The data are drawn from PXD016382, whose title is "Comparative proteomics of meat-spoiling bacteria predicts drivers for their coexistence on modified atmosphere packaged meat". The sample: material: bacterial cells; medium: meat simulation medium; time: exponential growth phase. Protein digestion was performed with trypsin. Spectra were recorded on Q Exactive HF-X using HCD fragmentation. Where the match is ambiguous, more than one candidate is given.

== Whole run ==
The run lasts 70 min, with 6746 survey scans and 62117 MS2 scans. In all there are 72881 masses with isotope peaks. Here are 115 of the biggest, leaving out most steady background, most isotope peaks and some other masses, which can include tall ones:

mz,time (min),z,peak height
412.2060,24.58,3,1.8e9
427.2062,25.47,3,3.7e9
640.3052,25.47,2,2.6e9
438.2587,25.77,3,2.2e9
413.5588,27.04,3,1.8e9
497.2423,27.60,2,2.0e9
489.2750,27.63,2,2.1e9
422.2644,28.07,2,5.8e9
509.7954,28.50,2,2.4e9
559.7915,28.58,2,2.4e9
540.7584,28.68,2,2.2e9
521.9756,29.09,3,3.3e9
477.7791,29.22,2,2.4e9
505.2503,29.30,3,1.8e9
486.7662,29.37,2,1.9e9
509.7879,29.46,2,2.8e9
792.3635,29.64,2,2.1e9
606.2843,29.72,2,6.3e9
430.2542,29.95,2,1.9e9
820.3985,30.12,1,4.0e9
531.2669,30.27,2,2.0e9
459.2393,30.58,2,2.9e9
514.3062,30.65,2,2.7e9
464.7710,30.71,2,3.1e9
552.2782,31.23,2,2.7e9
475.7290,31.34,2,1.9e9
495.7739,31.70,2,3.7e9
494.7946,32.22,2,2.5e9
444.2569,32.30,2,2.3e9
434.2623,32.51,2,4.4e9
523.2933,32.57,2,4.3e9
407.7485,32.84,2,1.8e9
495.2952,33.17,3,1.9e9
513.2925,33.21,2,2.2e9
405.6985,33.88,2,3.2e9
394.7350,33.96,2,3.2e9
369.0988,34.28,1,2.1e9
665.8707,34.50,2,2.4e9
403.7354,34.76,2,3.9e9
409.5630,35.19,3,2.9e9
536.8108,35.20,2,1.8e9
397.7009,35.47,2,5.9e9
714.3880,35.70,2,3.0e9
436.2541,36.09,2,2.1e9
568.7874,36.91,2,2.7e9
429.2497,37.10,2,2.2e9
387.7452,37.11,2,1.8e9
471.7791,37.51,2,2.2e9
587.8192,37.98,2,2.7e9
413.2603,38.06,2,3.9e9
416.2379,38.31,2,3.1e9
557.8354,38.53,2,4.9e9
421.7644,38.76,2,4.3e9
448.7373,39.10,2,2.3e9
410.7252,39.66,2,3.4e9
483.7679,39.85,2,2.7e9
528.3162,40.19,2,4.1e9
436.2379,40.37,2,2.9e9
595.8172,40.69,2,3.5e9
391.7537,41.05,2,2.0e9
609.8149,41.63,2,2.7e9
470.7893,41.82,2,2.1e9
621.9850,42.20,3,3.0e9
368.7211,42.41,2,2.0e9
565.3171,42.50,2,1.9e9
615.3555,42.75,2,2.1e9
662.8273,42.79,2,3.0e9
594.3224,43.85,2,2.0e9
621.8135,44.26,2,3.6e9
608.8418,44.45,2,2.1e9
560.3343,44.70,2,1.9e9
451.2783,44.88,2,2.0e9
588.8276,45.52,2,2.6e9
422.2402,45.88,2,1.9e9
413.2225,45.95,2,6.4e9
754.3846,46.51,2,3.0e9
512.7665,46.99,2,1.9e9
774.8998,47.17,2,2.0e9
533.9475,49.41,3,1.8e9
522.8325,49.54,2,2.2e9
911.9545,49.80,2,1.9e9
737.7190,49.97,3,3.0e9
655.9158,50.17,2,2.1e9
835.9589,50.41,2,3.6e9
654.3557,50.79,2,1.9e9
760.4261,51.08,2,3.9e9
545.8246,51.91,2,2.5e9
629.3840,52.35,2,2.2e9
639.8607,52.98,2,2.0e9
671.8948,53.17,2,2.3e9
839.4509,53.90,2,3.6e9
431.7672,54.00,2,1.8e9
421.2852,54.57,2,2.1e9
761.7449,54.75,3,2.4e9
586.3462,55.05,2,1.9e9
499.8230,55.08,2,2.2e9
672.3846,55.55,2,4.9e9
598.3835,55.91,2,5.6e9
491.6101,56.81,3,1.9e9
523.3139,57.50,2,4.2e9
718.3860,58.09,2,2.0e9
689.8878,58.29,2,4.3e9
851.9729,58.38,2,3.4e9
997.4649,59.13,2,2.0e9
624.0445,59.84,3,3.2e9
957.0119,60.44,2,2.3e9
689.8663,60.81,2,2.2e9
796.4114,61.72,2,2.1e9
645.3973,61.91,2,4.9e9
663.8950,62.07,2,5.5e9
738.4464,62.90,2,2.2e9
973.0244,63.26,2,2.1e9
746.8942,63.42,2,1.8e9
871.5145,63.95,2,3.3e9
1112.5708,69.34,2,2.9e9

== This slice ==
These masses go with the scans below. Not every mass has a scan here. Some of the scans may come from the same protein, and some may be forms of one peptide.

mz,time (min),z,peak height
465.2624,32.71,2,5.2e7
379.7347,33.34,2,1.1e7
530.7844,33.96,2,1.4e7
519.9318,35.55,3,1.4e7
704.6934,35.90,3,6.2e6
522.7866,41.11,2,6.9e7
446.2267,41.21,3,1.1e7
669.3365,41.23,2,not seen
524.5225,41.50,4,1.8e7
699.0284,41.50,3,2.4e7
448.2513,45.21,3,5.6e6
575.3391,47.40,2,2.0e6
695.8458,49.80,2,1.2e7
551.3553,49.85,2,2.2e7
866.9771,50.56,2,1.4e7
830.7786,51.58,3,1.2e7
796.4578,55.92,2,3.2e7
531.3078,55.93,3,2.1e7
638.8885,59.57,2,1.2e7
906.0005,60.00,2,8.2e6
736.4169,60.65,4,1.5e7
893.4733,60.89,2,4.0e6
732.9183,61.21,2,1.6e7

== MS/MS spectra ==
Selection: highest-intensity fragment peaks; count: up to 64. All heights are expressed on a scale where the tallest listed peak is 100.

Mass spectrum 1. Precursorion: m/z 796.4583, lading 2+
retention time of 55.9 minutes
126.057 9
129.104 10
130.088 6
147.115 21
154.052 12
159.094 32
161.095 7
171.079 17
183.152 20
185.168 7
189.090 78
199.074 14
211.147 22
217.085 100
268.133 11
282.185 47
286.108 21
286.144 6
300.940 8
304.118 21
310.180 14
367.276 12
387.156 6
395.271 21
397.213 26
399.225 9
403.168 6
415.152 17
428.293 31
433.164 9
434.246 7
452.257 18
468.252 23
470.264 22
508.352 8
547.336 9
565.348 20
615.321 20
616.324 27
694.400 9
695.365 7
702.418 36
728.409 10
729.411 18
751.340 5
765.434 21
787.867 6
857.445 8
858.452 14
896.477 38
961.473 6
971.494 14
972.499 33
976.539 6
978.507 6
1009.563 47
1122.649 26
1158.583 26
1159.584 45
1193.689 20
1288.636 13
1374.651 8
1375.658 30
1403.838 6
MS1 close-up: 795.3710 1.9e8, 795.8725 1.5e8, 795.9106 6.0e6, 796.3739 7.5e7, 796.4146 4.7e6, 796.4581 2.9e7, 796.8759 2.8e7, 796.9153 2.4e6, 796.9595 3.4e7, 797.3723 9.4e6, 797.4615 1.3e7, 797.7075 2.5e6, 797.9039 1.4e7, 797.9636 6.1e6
Fragment assignments: {"y1": 147.115, "y4": 428.293, "y5": 565.348, "y6": 694.400, "y7": 765.434, "y8": 896.477, "y9": 1009.563, "y10": 1122.649, "y11": 1193.689, "y13": 1403.838, "y13++": 702.418, "b2": 189.090, "b3": 286.144, "b4": 399.225, "b5": 470.264, "y1-H2O": 129.104, "y1-NH3": 130.088, "b2-H2O": 171.079, "b3-H2O": 268.133, "b5-H2O": 452.257, "a2": 161.095, "int(PLA)": 282.185, "int(PLAI)": 395.271}
Interpretation: STPLAILMAEHPALK
Confidence: 0.99
Source protein: 2-succinyl-5-enolpyruvyl-6-hydroxy-3-cyclohexene-1-carboxylate synthase (menD, A0A7Z8CZF7)
Probably mixed in: SESEWNELFASYK (2+, m/z 795.37): b2 217.085, b3 304.118, y2 310.180, y3 397.213, b4 433.164, y4 468.252, y5 615.321, y6 728.409, y8 971.494

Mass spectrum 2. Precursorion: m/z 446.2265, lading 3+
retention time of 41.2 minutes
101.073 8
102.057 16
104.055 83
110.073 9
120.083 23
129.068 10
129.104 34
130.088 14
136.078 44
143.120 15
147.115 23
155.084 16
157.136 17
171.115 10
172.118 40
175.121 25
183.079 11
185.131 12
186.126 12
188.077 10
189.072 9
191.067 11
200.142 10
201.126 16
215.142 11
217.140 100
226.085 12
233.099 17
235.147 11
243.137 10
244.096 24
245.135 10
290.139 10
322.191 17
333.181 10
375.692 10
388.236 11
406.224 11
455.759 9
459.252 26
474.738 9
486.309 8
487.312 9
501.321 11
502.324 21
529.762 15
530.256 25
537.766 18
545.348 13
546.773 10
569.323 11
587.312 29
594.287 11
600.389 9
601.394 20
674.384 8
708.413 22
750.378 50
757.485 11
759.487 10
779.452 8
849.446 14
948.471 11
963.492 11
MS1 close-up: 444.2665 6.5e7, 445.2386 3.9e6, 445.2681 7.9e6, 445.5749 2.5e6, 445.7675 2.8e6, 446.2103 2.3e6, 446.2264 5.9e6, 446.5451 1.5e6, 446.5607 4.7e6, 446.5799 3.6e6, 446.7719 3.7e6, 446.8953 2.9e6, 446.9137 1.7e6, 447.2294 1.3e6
Fragment assignments: {"y1": 175.121, "y2": 322.191, "y3": 459.252, "y4": 587.312, "y5": 750.378, "y5++": 375.692, "y6": 849.446, "y7": 963.492, "y8++": 546.773, "b2": 245.135, "y8-H2O++": 537.766, "a2": 217.140, "int(IE-CO)": 215.142, "int(EN-H2O)": 226.085, "int(IE)": 243.137, "int(EN)": 244.096, "imm Q": 101.073, "imm E": 102.057, "imm M": 104.055, "imm H": 110.073, "imm F": 120.083, "imm Y": 136.078}
Interpretation: MIENVYQHFR
Confidence: 0.99
Source protein: RNA-binding protein (CKN69_12105, A0A2R8A199)

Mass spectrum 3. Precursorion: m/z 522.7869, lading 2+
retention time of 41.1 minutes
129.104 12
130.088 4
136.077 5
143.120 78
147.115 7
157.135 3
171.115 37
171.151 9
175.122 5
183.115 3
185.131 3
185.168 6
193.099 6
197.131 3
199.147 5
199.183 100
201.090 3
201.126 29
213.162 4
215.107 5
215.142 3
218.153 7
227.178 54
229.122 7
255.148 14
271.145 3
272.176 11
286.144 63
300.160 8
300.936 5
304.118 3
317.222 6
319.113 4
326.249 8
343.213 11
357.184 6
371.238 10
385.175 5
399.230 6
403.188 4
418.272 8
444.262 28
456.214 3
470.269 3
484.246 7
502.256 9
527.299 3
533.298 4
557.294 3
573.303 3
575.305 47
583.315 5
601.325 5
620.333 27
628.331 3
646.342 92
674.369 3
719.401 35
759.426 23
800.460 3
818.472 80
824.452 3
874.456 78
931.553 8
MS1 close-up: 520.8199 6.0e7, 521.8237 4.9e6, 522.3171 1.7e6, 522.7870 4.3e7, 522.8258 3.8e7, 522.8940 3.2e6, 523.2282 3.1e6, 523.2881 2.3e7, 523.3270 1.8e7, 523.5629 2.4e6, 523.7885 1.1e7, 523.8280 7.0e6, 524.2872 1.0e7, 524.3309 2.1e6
Fragment assignments: {"y1": 175.122, "y2": 272.176, "y3": 343.213, "y4": 444.262, "y5": 575.305, "y6": 646.342, "y7": 759.426, "y8": 874.456, "b2": 171.115, "b3": 286.144, "b4": 399.230, "b5": 470.269, "y2-NH3": 255.148, "y5-H2O": 557.294, "y6-H2O": 628.331, "a2": 143.120, "int(IA-CO)": 157.135, "int(IA)": 185.131, "int(DI-CO)": 201.126, "int(VD)": 215.107, "int(DI)": 229.122, "int(DIA)": 300.160}
Interpretation: AVDIAMTAPR
Confidence: 0.99
Source protein: 2-succinyl-5-enolpyruvyl-6-hydroxy-3-cyclohexene-1-carboxylate synthase (menD, A0A7Z8CZF7)

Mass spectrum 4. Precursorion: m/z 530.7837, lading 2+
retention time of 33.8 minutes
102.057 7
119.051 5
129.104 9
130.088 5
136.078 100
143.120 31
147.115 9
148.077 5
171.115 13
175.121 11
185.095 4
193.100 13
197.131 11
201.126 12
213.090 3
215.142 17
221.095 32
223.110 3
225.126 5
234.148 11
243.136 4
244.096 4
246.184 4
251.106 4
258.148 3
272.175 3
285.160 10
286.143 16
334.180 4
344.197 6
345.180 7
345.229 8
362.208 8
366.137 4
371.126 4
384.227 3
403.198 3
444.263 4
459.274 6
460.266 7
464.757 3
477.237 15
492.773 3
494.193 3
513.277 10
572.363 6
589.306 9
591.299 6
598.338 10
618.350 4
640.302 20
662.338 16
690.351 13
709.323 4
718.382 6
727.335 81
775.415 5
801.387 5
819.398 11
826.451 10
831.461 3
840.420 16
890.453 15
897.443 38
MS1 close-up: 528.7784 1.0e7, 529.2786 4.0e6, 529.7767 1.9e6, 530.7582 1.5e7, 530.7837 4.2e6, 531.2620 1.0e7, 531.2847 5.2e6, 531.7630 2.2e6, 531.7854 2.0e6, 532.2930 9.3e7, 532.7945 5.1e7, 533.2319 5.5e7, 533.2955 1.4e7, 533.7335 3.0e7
Compared with scan 3, the neutral mass is about 15.99 Da heavier. The peaks in common include that scan's b2, b3, y1, y2 and y4. Shifted by that mass: that scan's y5 to 591.299, y6 to 662.338, y7 to 775.415, y8 to 890.453.
Fragment assignments: {"y1": 175.121, "y2": 272.175, "y4": 444.263, "y5": 591.299, "y6": 662.338, "y7": 775.415, "y8": 890.453, "b2": 171.115, "b3": 286.143, "y6-CH4SO": 598.338, "y8-CH4SO": 826.451, "a2": 143.120, "a3": 258.148}
Interpretation: AVDIAM[+15.9949]TAPR
Confidence: 0.99
Source protein: 2-succinyl-5-enolpyruvyl-6-hydroxy-3-cyclohexene-1-carboxylate synthase (menD, A0A7Z8CZF7)

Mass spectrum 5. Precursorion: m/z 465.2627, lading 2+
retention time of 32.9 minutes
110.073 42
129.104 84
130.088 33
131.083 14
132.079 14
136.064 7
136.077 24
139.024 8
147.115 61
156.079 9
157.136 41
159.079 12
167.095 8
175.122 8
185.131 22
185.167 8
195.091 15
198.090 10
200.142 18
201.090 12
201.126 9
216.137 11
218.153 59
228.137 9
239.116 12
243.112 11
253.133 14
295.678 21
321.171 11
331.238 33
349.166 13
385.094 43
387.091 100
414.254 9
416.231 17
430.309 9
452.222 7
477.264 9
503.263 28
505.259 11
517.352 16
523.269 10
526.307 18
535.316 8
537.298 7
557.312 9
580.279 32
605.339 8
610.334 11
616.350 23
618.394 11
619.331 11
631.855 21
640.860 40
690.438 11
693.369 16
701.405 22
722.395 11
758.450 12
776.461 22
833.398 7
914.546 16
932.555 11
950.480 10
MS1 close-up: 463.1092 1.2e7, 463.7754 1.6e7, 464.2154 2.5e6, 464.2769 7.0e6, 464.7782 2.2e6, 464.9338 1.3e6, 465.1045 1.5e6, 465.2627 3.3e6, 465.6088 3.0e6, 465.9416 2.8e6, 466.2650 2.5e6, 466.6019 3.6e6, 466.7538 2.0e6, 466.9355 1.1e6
Fragment assignments: {"y1": 175.122, "y4": 416.231, "y5": 503.263, "y6": 616.350, "b2": 201.090}
Interpretation: EAIISPGSR
Confidence: 0.90
Source protein: 2-succinyl-5-enolpyruvyl-6-hydroxy-3-cyclohexene-1-carboxylate synthase (menD, A0A7Z8CZF7)

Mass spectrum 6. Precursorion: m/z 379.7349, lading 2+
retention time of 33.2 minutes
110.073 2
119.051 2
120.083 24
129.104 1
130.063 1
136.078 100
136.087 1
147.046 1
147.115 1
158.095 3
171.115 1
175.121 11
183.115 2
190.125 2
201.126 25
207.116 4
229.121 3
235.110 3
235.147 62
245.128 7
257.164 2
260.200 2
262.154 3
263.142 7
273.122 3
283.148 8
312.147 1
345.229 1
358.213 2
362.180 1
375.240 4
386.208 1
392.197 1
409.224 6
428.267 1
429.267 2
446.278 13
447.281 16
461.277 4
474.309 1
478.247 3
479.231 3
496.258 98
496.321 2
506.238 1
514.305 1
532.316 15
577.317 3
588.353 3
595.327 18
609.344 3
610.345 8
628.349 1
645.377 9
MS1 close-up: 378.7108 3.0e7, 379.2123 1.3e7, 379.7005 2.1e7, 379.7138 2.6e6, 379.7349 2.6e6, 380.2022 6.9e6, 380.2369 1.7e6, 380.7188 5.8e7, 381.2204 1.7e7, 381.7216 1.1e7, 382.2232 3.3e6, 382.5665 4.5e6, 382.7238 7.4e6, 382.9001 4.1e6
Fragment assignments: {"y1": 175.121, "y3": 375.240, "y4": 474.309, "y5": 588.353, "y6": 645.377, "b2": 171.115, "y1-NH3": 158.095, "y3-NH3": 358.213, "y6-NH3": 628.349, "a3": 257.164}
Interpretation: IGNVSIR
Confidence: 0.80
Could also be: anything else (0.20)
Source protein: RNA-binding protein (CKN69_12105, A0A2R8A199), if the peptide is right

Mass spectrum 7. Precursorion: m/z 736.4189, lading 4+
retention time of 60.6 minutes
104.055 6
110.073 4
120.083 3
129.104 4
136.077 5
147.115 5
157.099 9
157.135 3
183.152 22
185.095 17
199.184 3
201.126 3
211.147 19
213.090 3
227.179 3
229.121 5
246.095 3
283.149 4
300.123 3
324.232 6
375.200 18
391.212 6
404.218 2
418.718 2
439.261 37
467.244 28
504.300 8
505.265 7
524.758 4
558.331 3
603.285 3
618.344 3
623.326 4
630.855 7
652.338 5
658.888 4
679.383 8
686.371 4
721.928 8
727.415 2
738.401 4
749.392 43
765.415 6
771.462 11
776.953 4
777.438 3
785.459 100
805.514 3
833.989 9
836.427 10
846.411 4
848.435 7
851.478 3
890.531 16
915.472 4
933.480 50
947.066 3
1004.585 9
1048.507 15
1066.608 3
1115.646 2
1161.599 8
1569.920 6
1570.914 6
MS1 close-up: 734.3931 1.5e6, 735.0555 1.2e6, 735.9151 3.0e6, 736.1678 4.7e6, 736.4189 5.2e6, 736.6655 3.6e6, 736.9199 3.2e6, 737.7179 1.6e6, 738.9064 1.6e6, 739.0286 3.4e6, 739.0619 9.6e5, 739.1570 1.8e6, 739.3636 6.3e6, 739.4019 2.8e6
Fragment assignments: {"y1": 147.115, "y3": 404.218, "y4": 505.265, "y5": 652.338, "y6": 749.392, "y6++": 375.200, "y7": 836.427, "y7++": 418.718, "y8": 933.480, "y8++": 467.244, "y9": 1048.507, "y9++": 524.758, "y10": 1161.599, "y12++": 686.371, "b4": 391.212, "b5": 504.300, "b6": 618.344, "b7": 765.415, "b11++": 630.855, "b12++": 679.383, "b14": 1569.920, "b14++": 785.459, "b15++": 833.989, "b16++": 890.531, "b17++": 947.066, "b18++": 1004.585, "y1-H2O": 129.104, "y8-H2O": 915.472, "b13-NH3++": 727.415, "b14-NH3++": 776.953, "int(PS-CO)": 157.099, "int(PL-CO)": 183.152, "int(PS)": 185.095, "int(IL-CO)": 199.184, "int(LD-CO)": 201.126, "int(PL)": 211.147, "int(DP)": 213.090, "int(IL)": 227.179, "int(LD)": 229.121, "int(DPS)": 300.123, "int(PIL)": 324.232, "int(EPLV)": 439.261, "int(PFTQE)": 603.285, "imm H": 110.073, "imm F": 120.083, "b14 isotope": 1570.914}
Interpretation: GPVHLNFPLREPLVPILDPSPFTQEK isolated at M+2
Confidence: 0.99
Source protein: 2-succinyl-5-enolpyruvyl-6-hydroxy-3-cyclohexene-1-carboxylate synthase (menD, A0A7Z8CZF7)

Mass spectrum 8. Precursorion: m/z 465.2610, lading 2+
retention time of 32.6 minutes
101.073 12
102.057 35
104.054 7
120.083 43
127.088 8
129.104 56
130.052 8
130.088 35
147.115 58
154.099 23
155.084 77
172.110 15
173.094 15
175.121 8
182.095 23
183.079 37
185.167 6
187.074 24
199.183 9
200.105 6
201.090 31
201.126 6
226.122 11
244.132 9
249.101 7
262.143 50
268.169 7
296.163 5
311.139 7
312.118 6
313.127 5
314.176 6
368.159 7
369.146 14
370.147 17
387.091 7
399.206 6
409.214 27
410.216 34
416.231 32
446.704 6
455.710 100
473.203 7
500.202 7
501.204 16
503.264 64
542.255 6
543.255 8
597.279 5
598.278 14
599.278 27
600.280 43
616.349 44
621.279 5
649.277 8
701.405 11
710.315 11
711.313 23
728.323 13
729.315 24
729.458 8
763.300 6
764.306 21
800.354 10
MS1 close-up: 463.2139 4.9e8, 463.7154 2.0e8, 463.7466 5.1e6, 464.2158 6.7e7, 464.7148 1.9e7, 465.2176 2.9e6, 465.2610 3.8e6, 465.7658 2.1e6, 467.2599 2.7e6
The same precursor as scan 5 and at about the same time. The peaks in common include scan 5's b2, y1, y4, y5 and y6.
Fragment assignments: {"y1": 175.121, "y4": 416.231, "y5": 503.264, "y6": 616.349, "b2": 201.090, "b3": 314.176, "y4-NH3": 399.206, "y4-NH3++": 200.105, "b2-H2O": 183.079, "b3-H2O": 296.163, "a1": 102.057, "a2": 173.094}
Interpretation: EAIISPGSR
Confidence: 0.99
Source protein: 2-succinyl-5-enolpyruvyl-6-hydroxy-3-cyclohexene-1-carboxylate synthase (menD, A0A7Z8CZF7)

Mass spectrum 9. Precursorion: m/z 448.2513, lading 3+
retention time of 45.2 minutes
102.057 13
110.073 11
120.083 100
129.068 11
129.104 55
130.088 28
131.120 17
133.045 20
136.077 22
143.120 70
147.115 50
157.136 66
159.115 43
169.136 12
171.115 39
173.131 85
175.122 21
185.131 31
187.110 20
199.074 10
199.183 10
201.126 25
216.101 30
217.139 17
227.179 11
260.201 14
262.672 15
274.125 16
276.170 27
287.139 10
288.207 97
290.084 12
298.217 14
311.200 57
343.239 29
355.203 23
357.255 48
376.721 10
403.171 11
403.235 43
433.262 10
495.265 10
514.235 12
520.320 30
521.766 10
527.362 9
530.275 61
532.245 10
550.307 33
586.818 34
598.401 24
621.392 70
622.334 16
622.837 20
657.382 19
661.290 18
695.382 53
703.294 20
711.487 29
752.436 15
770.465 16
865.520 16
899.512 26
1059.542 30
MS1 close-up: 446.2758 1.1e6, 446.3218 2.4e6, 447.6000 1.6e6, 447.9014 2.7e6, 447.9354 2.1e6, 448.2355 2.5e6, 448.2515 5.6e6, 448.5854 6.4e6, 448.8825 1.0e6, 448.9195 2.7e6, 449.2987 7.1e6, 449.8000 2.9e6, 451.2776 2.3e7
Fragment assignments: {"y1": 147.115, "y2": 260.201, "y3": 357.255, "y4": 520.320, "y5": 657.382, "y6": 770.465, "y7": 899.512, "y8": 1059.542, "y8++": 530.275, "y9++": 586.818, "y10++": 622.334, "b2": 171.115, "y1-H2O": 129.104, "y1-NH3": 130.088, "y8-NH3++": 521.766, "a2": 143.120, "int(LC[+57.0215]E)": 403.171, "imm E": 102.057, "imm H": 110.073, "imm C(cam)": 133.045, "imm Y": 136.077, "y10++ isotope": 622.837}
Interpretation: VALC[+57.0215]EIHYPLK
Confidence: 0.99
Source protein: RNA-binding protein (CKN69_12105, A0A2R8A199)

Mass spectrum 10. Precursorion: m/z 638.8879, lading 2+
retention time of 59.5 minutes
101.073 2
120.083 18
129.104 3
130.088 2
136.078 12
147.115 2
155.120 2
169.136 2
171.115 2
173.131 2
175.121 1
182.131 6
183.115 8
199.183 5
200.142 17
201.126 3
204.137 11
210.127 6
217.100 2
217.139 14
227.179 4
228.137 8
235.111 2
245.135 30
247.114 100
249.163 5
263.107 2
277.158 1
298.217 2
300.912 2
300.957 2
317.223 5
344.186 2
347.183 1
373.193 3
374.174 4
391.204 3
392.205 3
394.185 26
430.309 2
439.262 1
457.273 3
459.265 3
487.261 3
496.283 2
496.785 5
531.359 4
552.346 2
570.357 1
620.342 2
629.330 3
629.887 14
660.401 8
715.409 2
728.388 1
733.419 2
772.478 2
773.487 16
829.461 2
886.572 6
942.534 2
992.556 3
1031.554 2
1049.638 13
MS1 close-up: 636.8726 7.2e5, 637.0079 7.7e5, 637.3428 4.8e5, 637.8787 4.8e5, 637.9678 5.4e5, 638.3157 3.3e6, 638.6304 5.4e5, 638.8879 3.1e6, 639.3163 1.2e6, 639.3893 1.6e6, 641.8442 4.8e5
Fragment assignments: {"y1": 147.115, "y2": 204.137, "y3": 317.223, "y4": 430.309, "y5": 531.359, "y6": 660.401, "y7": 773.487, "y8": 886.572, "y9": 1049.638, "b2": 228.137, "b3": 391.204, "y1-H2O": 129.104, "y1-NH3": 130.088, "b2-H2O": 210.127, "b3-H2O": 373.193, "b3-NH3": 374.174, "b4-NH3": 487.261, "b7-H2O": 829.461, "b8-H2O": 942.534, "a1": 101.073, "a2": 200.142, "precursor-H2O++": 629.887, "int(IET)": 344.186, "int(IIET)": 457.273, "imm Y": 136.078}
Interpretation: QVYIIETLIGK
Confidence: 0.99
Source protein: RNA-binding protein (CKN69_12105, A0A2R8A199)

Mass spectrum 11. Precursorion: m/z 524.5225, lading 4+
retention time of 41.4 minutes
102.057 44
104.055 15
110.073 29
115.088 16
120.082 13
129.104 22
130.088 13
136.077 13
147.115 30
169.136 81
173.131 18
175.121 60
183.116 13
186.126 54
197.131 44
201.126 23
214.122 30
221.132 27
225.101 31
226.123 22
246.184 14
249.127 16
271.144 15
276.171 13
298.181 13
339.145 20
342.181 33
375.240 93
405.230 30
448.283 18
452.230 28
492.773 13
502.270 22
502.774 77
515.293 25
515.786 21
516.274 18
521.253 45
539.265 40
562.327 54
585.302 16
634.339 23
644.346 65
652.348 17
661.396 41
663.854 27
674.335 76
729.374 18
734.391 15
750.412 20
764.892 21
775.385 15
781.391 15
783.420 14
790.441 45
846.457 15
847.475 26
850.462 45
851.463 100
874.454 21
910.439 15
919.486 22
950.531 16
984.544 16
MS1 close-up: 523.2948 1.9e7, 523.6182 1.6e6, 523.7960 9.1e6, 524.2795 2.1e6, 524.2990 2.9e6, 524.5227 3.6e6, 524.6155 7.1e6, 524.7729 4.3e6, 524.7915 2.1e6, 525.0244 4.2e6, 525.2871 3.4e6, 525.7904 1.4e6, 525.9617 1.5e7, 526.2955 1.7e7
Fragment assignments: {"y1": 147.115, "y2": 246.184, "y6": 734.391, "y7": 847.475, "y8": 984.544, "y8++": 492.773, "y11++": 663.854, "y12++": 729.374, "y13++": 764.892, "y15+++": 585.302, "b2": 214.122, "b3": 271.144, "b4": 342.181, "y1-H2O": 129.104, "y1-NH3": 130.088, "a2": 186.126, "int(GAP)": 226.123, "imm M": 104.055, "imm H": 110.073, "imm Y": 136.077}
Interpretation: NVGAPQAMDQVHLYSTHVK
Confidence: 0.99
Source protein: 2-succinyl-5-enolpyruvyl-6-hydroxy-3-cyclohexene-1-carboxylate synthase (menD, A0A7Z8CZF7)

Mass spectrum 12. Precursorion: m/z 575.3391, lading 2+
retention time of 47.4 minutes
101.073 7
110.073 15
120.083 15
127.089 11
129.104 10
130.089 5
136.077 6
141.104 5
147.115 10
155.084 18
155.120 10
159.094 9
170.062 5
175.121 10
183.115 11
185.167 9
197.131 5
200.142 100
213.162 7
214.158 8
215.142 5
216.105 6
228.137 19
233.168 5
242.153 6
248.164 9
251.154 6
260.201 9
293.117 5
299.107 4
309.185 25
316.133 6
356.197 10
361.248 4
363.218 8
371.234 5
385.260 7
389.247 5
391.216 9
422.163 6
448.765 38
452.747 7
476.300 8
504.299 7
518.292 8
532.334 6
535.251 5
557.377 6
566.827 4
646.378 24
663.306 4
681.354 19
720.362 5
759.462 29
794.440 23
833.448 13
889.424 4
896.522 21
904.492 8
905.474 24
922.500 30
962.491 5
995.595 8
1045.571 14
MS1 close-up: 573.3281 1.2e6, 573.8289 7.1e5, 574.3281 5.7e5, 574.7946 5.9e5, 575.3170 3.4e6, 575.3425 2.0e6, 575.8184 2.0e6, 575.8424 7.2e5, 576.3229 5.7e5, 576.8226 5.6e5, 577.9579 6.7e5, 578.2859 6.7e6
Fragment assignments: {"y1": 175.121, "y3": 385.260, "y4": 532.334, "y5": 646.378, "y6": 759.462, "y7": 896.522, "y7++": 448.765, "y8": 995.595, "b2": 155.084, "b4": 391.216, "b5": 504.299, "a2": 127.089, "a4": 363.218, "precursor-NH3++": 566.827, "imm H": 110.073, "imm F": 120.083}
Interpretation: GPVHLNFPLR
Confidence: 0.99
Source protein: 2-succinyl-5-enolpyruvyl-6-hydroxy-3-cyclohexene-1-carboxylate synthase (menD, A0A7Z8CZF7)
Probably mixed in: NIQLYEEIK (2+, m/z 575.32): y1 147.115, b2 228.137, y2 260.201, b3 356.197, y3 389.247, y4 518.292, y5 681.354, y6 794.440, y7 922.500

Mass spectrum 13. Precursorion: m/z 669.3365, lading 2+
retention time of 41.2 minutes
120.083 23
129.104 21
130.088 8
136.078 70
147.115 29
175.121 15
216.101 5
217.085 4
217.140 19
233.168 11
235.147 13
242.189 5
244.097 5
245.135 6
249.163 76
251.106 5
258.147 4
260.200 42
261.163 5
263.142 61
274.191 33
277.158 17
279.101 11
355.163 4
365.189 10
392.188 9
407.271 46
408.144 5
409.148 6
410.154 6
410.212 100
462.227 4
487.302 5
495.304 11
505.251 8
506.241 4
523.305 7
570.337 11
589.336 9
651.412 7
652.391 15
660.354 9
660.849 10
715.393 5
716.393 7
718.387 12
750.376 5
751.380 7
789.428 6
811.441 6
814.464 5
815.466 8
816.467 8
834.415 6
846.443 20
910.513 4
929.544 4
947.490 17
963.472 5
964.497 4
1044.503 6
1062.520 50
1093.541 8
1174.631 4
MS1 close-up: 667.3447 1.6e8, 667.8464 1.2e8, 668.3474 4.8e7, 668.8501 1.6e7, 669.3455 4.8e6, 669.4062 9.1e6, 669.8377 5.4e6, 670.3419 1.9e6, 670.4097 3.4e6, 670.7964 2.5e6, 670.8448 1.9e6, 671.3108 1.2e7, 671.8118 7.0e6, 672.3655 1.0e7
Fragment assignments: none
Interpretation: no confident match

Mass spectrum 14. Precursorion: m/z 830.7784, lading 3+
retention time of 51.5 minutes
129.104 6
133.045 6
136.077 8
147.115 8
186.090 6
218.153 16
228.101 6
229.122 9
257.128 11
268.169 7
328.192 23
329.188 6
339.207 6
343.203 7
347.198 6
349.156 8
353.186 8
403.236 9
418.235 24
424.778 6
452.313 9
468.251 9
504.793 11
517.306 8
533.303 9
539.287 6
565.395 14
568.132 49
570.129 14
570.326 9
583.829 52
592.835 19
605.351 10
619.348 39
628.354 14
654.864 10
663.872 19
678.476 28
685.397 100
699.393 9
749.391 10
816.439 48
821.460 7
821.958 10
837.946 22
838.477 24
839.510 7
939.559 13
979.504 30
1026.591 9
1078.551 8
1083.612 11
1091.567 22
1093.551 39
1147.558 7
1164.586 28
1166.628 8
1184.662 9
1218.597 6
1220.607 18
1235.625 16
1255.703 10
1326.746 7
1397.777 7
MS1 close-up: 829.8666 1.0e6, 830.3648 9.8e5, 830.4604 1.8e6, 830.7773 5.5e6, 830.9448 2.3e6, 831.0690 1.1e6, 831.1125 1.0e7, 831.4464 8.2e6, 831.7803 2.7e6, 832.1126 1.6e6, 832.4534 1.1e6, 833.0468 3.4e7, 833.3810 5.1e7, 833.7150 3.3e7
Fragment assignments: {"y1": 147.115, "y2": 218.153, "y3": 347.198, "y4": 418.235, "y5": 517.306, "y7": 685.397, "y7++": 343.203, "y8": 816.439, "y9": 979.504, "y10": 1093.551, "y11": 1164.586, "y12": 1235.625, "b5": 565.395, "b6": 678.476, "b8": 939.559, "b9": 1026.591, "b10": 1083.612, "b11": 1184.662, "b11++": 592.835, "b12": 1255.703, "b12++": 628.354, "b13": 1326.746, "b13++": 663.872, "b14": 1397.777, "b14++": 699.393, "b16++": 837.946, "y1-H2O": 129.104, "y3-H2O": 329.188, "y11-NH3": 1147.558, "y12-NH3": 1218.597, "b9-H2O++": 504.793, "b10-H2O++": 533.303, "b11-H2O++": 583.829, "b12-H2O++": 619.348, "b13-H2O++": 654.864, "int(AN)": 186.090, "int(AAN)": 257.128, "int(PAV)": 268.169, "int(PAVA)": 339.207, "int(ANY)": 349.156, "int(PAVAE)": 468.251, "int(PAVAEA)": 539.287, "imm C(cam)": 133.045, "imm Y": 136.077}
Interpretation: RPVVLLC[+57.0215]TSGTAAANYMPAVAEAK
Confidence: 0.99
Source protein: 2-succinyl-5-enolpyruvyl-6-hydroxy-3-cyclohexene-1-carboxylate synthase (menD, A0A7Z8CZF7)

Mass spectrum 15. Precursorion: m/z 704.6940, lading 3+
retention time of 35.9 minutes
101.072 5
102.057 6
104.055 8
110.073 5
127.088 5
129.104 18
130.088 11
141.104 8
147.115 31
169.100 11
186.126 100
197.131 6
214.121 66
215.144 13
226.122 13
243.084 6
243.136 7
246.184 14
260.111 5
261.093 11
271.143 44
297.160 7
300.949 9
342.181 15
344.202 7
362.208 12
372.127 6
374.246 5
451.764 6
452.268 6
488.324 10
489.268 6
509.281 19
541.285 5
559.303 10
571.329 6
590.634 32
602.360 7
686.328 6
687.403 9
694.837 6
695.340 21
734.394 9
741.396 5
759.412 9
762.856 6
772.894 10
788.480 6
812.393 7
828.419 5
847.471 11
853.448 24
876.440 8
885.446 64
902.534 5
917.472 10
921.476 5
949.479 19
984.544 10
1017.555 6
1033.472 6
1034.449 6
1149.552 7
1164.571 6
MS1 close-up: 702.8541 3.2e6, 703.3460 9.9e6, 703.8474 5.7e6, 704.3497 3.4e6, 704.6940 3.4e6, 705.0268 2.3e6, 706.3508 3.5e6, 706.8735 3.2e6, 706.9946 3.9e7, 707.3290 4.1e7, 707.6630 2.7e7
Fragment assignments: {"y1": 147.115, "y2": 246.184, "y5": 571.329, "y6": 734.394, "y7": 847.471, "y8": 984.544, "y13++": 772.894, "y15++": 885.446, "y17++": 949.479, "b2": 214.121, "b3": 271.143, "b4": 342.181, "y1-H2O": 129.104, "y1-NH3": 130.088, "y15-CH4SO++": 853.448, "y15-H2O++": 876.440, "y17-CH4SO++": 917.472, "a2": 186.126, "int(AP-CO)": 141.104, "int(AP)": 169.100, "int(PQ)": 226.122, "int(APQ)": 297.160, "imm Q": 101.072, "imm M": 104.055, "imm H": 110.073}
Interpretation: NVGAPQAM[+15.9949]DQVHLYSTHVK isolated at M+1
Confidence: 0.98
Source protein: 2-succinyl-5-enolpyruvyl-6-hydroxy-3-cyclohexene-1-carboxylate synthase (menD, A0A7Z8CZF7)

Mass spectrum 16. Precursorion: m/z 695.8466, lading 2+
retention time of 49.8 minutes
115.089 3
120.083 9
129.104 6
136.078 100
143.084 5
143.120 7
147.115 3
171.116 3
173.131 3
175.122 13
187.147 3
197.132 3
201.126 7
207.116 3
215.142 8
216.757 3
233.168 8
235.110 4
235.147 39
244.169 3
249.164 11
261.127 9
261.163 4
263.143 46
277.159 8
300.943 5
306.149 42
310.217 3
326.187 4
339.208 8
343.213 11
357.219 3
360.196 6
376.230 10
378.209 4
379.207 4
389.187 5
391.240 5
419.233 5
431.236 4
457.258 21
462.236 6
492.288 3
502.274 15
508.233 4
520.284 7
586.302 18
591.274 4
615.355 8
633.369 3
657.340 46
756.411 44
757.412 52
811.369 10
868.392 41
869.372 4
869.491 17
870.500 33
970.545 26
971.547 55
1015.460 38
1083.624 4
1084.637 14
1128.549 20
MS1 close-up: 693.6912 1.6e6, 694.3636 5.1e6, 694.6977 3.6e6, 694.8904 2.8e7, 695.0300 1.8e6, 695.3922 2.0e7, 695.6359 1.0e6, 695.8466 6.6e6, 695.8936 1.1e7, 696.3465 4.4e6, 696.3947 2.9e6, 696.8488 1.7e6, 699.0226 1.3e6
Fragment assignments: {"y1": 175.122, "y4": 462.236, "y5": 591.274, "y7": 811.369, "y8": 868.392, "y9": 1015.460, "y9++": 508.233, "y10": 1128.549, "b2": 263.143, "b3": 376.230, "a2": 235.147, "imm F": 120.083, "imm Y": 136.078}
Interpretation: VYLFGGYESAER
Confidence: 0.99
Source protein: RNA-binding protein (CKN69_12105, A0A2R8A199)
Probably mixed in: AAYLTLVAENPAR (2+, m/z 694.89): b2 143.084, b3 306.149, y3 343.213, b4 419.233, y4 457.258, b5 520.284, y5 586.302, b6 633.369, y6 657.340, y7 756.411, y8 869.491, y9 970.545, y10 1083.624

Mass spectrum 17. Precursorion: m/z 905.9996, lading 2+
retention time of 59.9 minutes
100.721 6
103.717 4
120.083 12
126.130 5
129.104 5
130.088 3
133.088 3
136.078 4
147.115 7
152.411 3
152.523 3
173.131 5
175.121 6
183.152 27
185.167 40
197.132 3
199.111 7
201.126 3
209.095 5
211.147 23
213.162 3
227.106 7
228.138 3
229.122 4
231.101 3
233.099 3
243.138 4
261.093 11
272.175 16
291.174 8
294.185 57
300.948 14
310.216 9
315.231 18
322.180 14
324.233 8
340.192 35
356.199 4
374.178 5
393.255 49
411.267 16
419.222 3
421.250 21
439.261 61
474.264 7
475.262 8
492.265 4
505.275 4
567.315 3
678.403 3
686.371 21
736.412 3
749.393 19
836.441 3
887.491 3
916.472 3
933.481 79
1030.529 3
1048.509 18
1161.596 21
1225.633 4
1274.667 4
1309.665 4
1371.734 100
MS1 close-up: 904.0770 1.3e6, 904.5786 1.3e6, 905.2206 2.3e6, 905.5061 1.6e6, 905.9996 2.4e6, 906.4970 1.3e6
Fragment assignments: {"y1": 147.115, "y6": 749.393, "y8": 933.481, "y9": 1048.509, "y10": 1161.596, "y12": 1371.734, "y12++": 686.371, "b2": 227.106, "b3": 340.192, "b4": 439.261, "y1-H2O": 129.104, "y1-NH3": 130.088, "b2-H2O": 209.095, "b3-H2O": 322.180, "b4-H2O": 421.250, "a2": 199.111, "a4": 411.267, "int(PL-CO)": 183.152, "int(LV-CO)": 185.167, "int(VP)": 197.132, "int(LD-CO)": 201.126, "int(PL)": 211.147, "int(LV)": 213.162, "int(LD)": 229.122, "int(PLV)": 310.216, "int(PIL)": 324.233, "imm F": 120.083}
Interpretation: EPLVPILDPSPFTQEK isolated at M+1
Confidence: 0.99
Source protein: 2-succinyl-5-enolpyruvyl-6-hydroxy-3-cyclohexene-1-carboxylate synthase (menD, A0A7Z8CZF7)

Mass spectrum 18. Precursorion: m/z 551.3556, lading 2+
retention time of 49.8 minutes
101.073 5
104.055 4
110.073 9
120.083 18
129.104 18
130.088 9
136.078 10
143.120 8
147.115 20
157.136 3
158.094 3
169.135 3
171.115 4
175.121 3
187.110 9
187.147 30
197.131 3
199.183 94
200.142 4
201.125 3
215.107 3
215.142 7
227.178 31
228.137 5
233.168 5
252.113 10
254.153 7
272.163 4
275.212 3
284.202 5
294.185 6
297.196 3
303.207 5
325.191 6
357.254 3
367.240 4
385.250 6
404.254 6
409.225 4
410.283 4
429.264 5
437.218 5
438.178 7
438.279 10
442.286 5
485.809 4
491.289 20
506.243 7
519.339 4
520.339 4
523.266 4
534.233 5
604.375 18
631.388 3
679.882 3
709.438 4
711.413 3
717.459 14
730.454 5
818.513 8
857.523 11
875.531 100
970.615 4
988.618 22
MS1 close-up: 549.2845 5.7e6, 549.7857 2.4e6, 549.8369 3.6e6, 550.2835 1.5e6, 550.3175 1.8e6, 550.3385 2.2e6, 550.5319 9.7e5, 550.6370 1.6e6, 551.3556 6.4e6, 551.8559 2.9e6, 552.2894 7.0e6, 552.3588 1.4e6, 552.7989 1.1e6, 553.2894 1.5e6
Fragment assignments: {"y1": 147.115, "y3": 303.207, "y4": 404.254, "y5": 491.289, "y6": 604.375, "y7": 717.459, "y8": 818.513, "y9": 875.531, "y10": 988.618, "b2": 227.178, "b3": 284.202, "b4": 385.250, "y1-H2O": 129.104, "y1-NH3": 130.088, "y9-H2O": 857.523, "y9-H2O++": 429.264, "y10-H2O": 970.615, "y10-H2O++": 485.809, "b4-H2O": 367.240, "a2": 199.183, "a4": 357.254, "int(LG-CO)": 143.120, "int(LG)": 171.115, "int(TL-CO)": 187.147, "int(TL-H2O)": 197.131, "int(IS)": 201.125, "int(TL)": 215.142, "int(LGT-H2O)": 254.153, "int(LGT)": 272.163}
Interpretation: ILGTLISTGVK
Confidence: 0.99
Source protein: RNA-binding protein (CKN69_12105, A0A2R8A199)

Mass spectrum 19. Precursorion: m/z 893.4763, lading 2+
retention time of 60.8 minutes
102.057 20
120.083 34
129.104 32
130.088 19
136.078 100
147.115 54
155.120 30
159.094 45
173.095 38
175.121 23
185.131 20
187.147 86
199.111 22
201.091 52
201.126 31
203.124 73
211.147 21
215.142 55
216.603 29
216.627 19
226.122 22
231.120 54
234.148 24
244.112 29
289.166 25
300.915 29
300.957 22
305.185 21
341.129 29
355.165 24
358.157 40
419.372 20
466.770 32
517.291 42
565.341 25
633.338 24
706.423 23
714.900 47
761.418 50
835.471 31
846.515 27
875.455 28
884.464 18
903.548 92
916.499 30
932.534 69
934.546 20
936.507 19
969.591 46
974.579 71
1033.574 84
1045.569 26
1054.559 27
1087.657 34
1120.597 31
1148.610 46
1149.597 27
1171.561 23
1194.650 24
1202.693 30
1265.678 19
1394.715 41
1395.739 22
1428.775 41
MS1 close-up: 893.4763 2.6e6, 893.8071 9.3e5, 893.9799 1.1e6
Fragment assignments: {"y1": 147.115, "y2": 234.148, "y3": 305.185, "y5": 565.341, "y8": 846.515, "y9": 903.548, "y10": 974.579, "y11": 1087.657, "y12": 1202.693, "y14": 1428.775, "y14++": 714.900, "b2": 244.112, "b3": 358.157, "y1-H2O": 129.104, "y1-NH3": 130.088, "b3-NH3": 341.129, "precursor-H2O++": 884.464, "int(AGP)": 226.122, "imm E": 102.057, "imm F": 120.083, "imm W": 159.094}
Interpretation: WGNPEDLAGPAIFLASK
Confidence: 0.99
Source protein: Gluconate 5-dehydrogenase (CKN69_06485, A0A5F0MFD5)

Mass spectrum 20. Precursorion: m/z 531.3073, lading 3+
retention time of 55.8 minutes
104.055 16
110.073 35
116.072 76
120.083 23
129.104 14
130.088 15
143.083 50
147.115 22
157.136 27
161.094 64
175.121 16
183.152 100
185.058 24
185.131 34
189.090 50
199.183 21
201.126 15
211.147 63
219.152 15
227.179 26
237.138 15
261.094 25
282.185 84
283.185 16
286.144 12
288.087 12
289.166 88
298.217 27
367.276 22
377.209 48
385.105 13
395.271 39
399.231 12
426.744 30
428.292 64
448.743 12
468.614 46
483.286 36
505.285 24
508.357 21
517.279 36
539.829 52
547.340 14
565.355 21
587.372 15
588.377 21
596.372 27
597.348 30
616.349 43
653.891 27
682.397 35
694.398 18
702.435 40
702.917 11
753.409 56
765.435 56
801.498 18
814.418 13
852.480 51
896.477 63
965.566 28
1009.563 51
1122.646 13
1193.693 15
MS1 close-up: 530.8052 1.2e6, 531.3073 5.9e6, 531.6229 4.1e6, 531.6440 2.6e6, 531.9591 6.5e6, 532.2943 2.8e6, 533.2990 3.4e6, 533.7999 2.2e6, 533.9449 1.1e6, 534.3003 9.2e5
Same neutral mass as scan 1, at another charge and at about the same time. Shared peaks include that scan's y4, y5, y6, y7, y8, y9, y10 and y11.
Fragment assignments: {"y1": 147.115, "y4": 428.292, "y5": 565.355, "y6": 694.398, "y7": 765.435, "y8": 896.477, "y8++": 448.743, "y9": 1009.563, "y9++": 505.285, "y10": 1122.646, "y11": 1193.693, "y11++": 597.348, "y12++": 653.891, "y13+++": 468.614, "b2": 189.090, "b3": 286.144, "b4": 399.231, "y1-H2O": 129.104, "y1-NH3": 130.088, "a2": 161.094, "int(PLA)": 282.185, "int(LAI)": 298.217, "int(PLAI)": 395.271, "int(PLAIL)": 508.357, "imm M": 104.055, "imm H": 110.073}
Interpretation: STPLAILMAEHPALK
Confidence: 0.99
Source protein: 2-succinyl-5-enolpyruvyl-6-hydroxy-3-cyclohexene-1-carboxylate synthase (menD, A0A7Z8CZF7)

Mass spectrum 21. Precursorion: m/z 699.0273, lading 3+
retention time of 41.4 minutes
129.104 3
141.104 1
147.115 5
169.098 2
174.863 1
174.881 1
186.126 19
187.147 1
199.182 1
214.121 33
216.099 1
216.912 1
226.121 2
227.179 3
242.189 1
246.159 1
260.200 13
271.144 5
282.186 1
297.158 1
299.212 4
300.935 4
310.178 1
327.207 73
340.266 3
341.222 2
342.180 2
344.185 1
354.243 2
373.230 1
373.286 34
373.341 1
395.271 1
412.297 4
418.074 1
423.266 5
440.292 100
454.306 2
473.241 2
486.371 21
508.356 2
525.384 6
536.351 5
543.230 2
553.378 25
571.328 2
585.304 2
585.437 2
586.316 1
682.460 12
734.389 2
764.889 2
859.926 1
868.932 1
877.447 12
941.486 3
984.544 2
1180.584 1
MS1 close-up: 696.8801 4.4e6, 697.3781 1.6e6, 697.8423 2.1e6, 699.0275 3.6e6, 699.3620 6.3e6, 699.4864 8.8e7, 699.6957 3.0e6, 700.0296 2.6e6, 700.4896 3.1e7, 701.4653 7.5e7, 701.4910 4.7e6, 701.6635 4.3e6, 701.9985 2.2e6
The same neutral mass as scan 11, in a different charge state and at about the same time. Shared peaks include that scan's b2, b3, b4, y1, y6, y8 and y13++.
Fragment assignments: {"y1": 147.115, "y5": 571.328, "y6": 734.389, "y8": 984.544, "y13++": 764.889, "y15++": 877.447, "y17++": 941.486, "b2": 214.121, "b3": 271.144, "b4": 342.180, "y1-H2O": 129.104, "y15-NH3++": 868.932, "a2": 186.126}
Interpretation: NVGAPQAMDQVHLYSTHVK
Confidence: 0.90
Source protein: 2-succinyl-5-enolpyruvyl-6-hydroxy-3-cyclohexene-1-carboxylate synthase (menD, A0A7Z8CZF7)

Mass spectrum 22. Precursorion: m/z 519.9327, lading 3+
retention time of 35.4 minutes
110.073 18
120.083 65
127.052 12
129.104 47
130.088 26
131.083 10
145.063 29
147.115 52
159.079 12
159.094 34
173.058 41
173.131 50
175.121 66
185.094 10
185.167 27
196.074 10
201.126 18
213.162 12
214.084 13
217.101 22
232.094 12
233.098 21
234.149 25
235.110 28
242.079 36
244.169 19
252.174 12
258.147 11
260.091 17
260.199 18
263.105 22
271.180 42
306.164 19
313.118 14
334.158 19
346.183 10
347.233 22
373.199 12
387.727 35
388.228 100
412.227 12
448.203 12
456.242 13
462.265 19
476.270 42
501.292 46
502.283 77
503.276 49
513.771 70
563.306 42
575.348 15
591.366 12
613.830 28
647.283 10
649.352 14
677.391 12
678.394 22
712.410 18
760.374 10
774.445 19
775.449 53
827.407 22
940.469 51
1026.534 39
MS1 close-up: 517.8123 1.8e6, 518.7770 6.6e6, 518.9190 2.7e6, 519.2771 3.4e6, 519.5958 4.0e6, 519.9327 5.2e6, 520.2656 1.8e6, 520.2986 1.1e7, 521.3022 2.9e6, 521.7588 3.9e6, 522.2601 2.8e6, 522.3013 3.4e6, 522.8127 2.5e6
Fragment assignments: none
Interpretation: not identified

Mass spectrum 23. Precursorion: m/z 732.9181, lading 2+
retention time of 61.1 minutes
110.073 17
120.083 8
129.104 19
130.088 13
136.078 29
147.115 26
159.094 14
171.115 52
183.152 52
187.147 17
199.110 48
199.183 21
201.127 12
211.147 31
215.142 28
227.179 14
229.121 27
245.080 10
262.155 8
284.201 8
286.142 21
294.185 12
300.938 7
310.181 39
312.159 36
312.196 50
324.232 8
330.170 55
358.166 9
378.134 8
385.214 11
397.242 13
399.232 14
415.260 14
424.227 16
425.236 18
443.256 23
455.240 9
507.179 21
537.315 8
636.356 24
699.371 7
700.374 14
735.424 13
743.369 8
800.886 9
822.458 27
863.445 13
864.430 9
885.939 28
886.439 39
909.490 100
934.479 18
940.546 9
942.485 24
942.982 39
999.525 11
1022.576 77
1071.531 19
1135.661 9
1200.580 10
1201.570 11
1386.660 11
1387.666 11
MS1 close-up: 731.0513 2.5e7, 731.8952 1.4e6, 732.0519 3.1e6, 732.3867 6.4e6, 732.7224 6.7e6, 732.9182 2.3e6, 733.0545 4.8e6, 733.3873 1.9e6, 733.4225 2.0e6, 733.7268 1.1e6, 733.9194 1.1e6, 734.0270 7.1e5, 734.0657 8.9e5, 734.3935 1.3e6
Fragment assignments: {"y2": 262.155, "y5": 636.356, "y6": 735.424, "y7": 822.458, "y8": 909.490, "y9": 1022.576, "y10": 1135.661, "b2": 229.121, "b3": 330.170, "b4": 443.256, "b3-H2O": 312.159, "a2": 201.127, "a4": 415.260, "imm F": 120.083}
Interpretation: IDTIISSVFNISR
Confidence: 0.99
Source protein: RNA-binding protein (CKN69_12105, A0A2R8A199)
Probably mixed in: TPILGLDVWEHAYYLNYK (3+, m/z 732.39): y1 147.115, b2 199.110, y2 310.181, b3 312.196, y3 424.227, y5 700.374, y6 863.445, y7 934.479, y9 1200.580, y10 1386.660

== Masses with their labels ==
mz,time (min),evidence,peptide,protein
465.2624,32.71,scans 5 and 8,EAIISPGSR,menD
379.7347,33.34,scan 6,IGNVSIR (uncertain),"RNA-binding protein (A0A2R8A199), if the peptide is right"
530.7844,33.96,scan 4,AVDIAM[+15.9949]TAPR,menD
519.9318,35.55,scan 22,unknown,-
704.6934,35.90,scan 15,NVGAPQAM[+15.9949]DQVHLYSTHVK isolated at M+1,menD
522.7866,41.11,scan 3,AVDIAMTAPR,menD
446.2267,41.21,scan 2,MIENVYQHFR,RNA-binding protein (A0A2R8A199)
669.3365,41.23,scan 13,unknown,-
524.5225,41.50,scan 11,NVGAPQAMDQVHLYSTHVK,menD
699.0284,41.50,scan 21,NVGAPQAMDQVHLYSTHVK,menD
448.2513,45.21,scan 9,VALC[+57.0215]EIHYPLK,RNA-binding protein (A0A2R8A199)
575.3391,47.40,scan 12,GPVHLNFPLR,menD
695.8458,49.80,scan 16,VYLFGGYESAER,RNA-binding protein (A0A2R8A199)
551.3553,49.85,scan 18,ILGTLISTGVK,RNA-binding protein (A0A2R8A199)
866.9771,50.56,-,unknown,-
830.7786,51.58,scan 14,RPVVLLC[+57.0215]TSGTAAANYMPAVAEAK,menD
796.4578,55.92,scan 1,STPLAILMAEHPALK,menD
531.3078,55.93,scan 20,STPLAILMAEHPALK,menD
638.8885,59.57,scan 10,QVYIIETLIGK,RNA-binding protein (A0A2R8A199)
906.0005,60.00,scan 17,EPLVPILDPSPFTQEK isolated at M+1,menD
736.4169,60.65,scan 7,GPVHLNFPLREPLVPILDPSPFTQEK isolated at M+2,menD
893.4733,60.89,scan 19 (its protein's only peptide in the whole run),WGNPEDLAGPAIFLASK,Gluconate 5-dehydrogenase (A0A5F0MFD5) (rests on one peptide)
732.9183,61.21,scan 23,IDTIISSVFNISR,RNA-binding protein (A0A2R8A199)

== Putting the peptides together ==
- Scans 1, 3, 4, 5, 7, 8, 11, 12, 14, 15, 17, 20 and 21: 8 peptides of 2-succinyl-5-enolpyruvyl-6-hydroxy-3-cyclohexene-1-carboxylate synthase (menD, A0A7Z8CZF7). These scans cover residues 26-49, 72-95, 114-132 and 157-192 of its 581 residues.
- Scans 2, 9, 10, 16, 18 and 23: 6 peptides of RNA-binding protein (CKN69_12105, A0A2R8A199). These scans cover residues 1-10, 43-53, 59-70, 89-99, 108-118 and 185-197 of its 260 residues. Scan 6 may belong here too.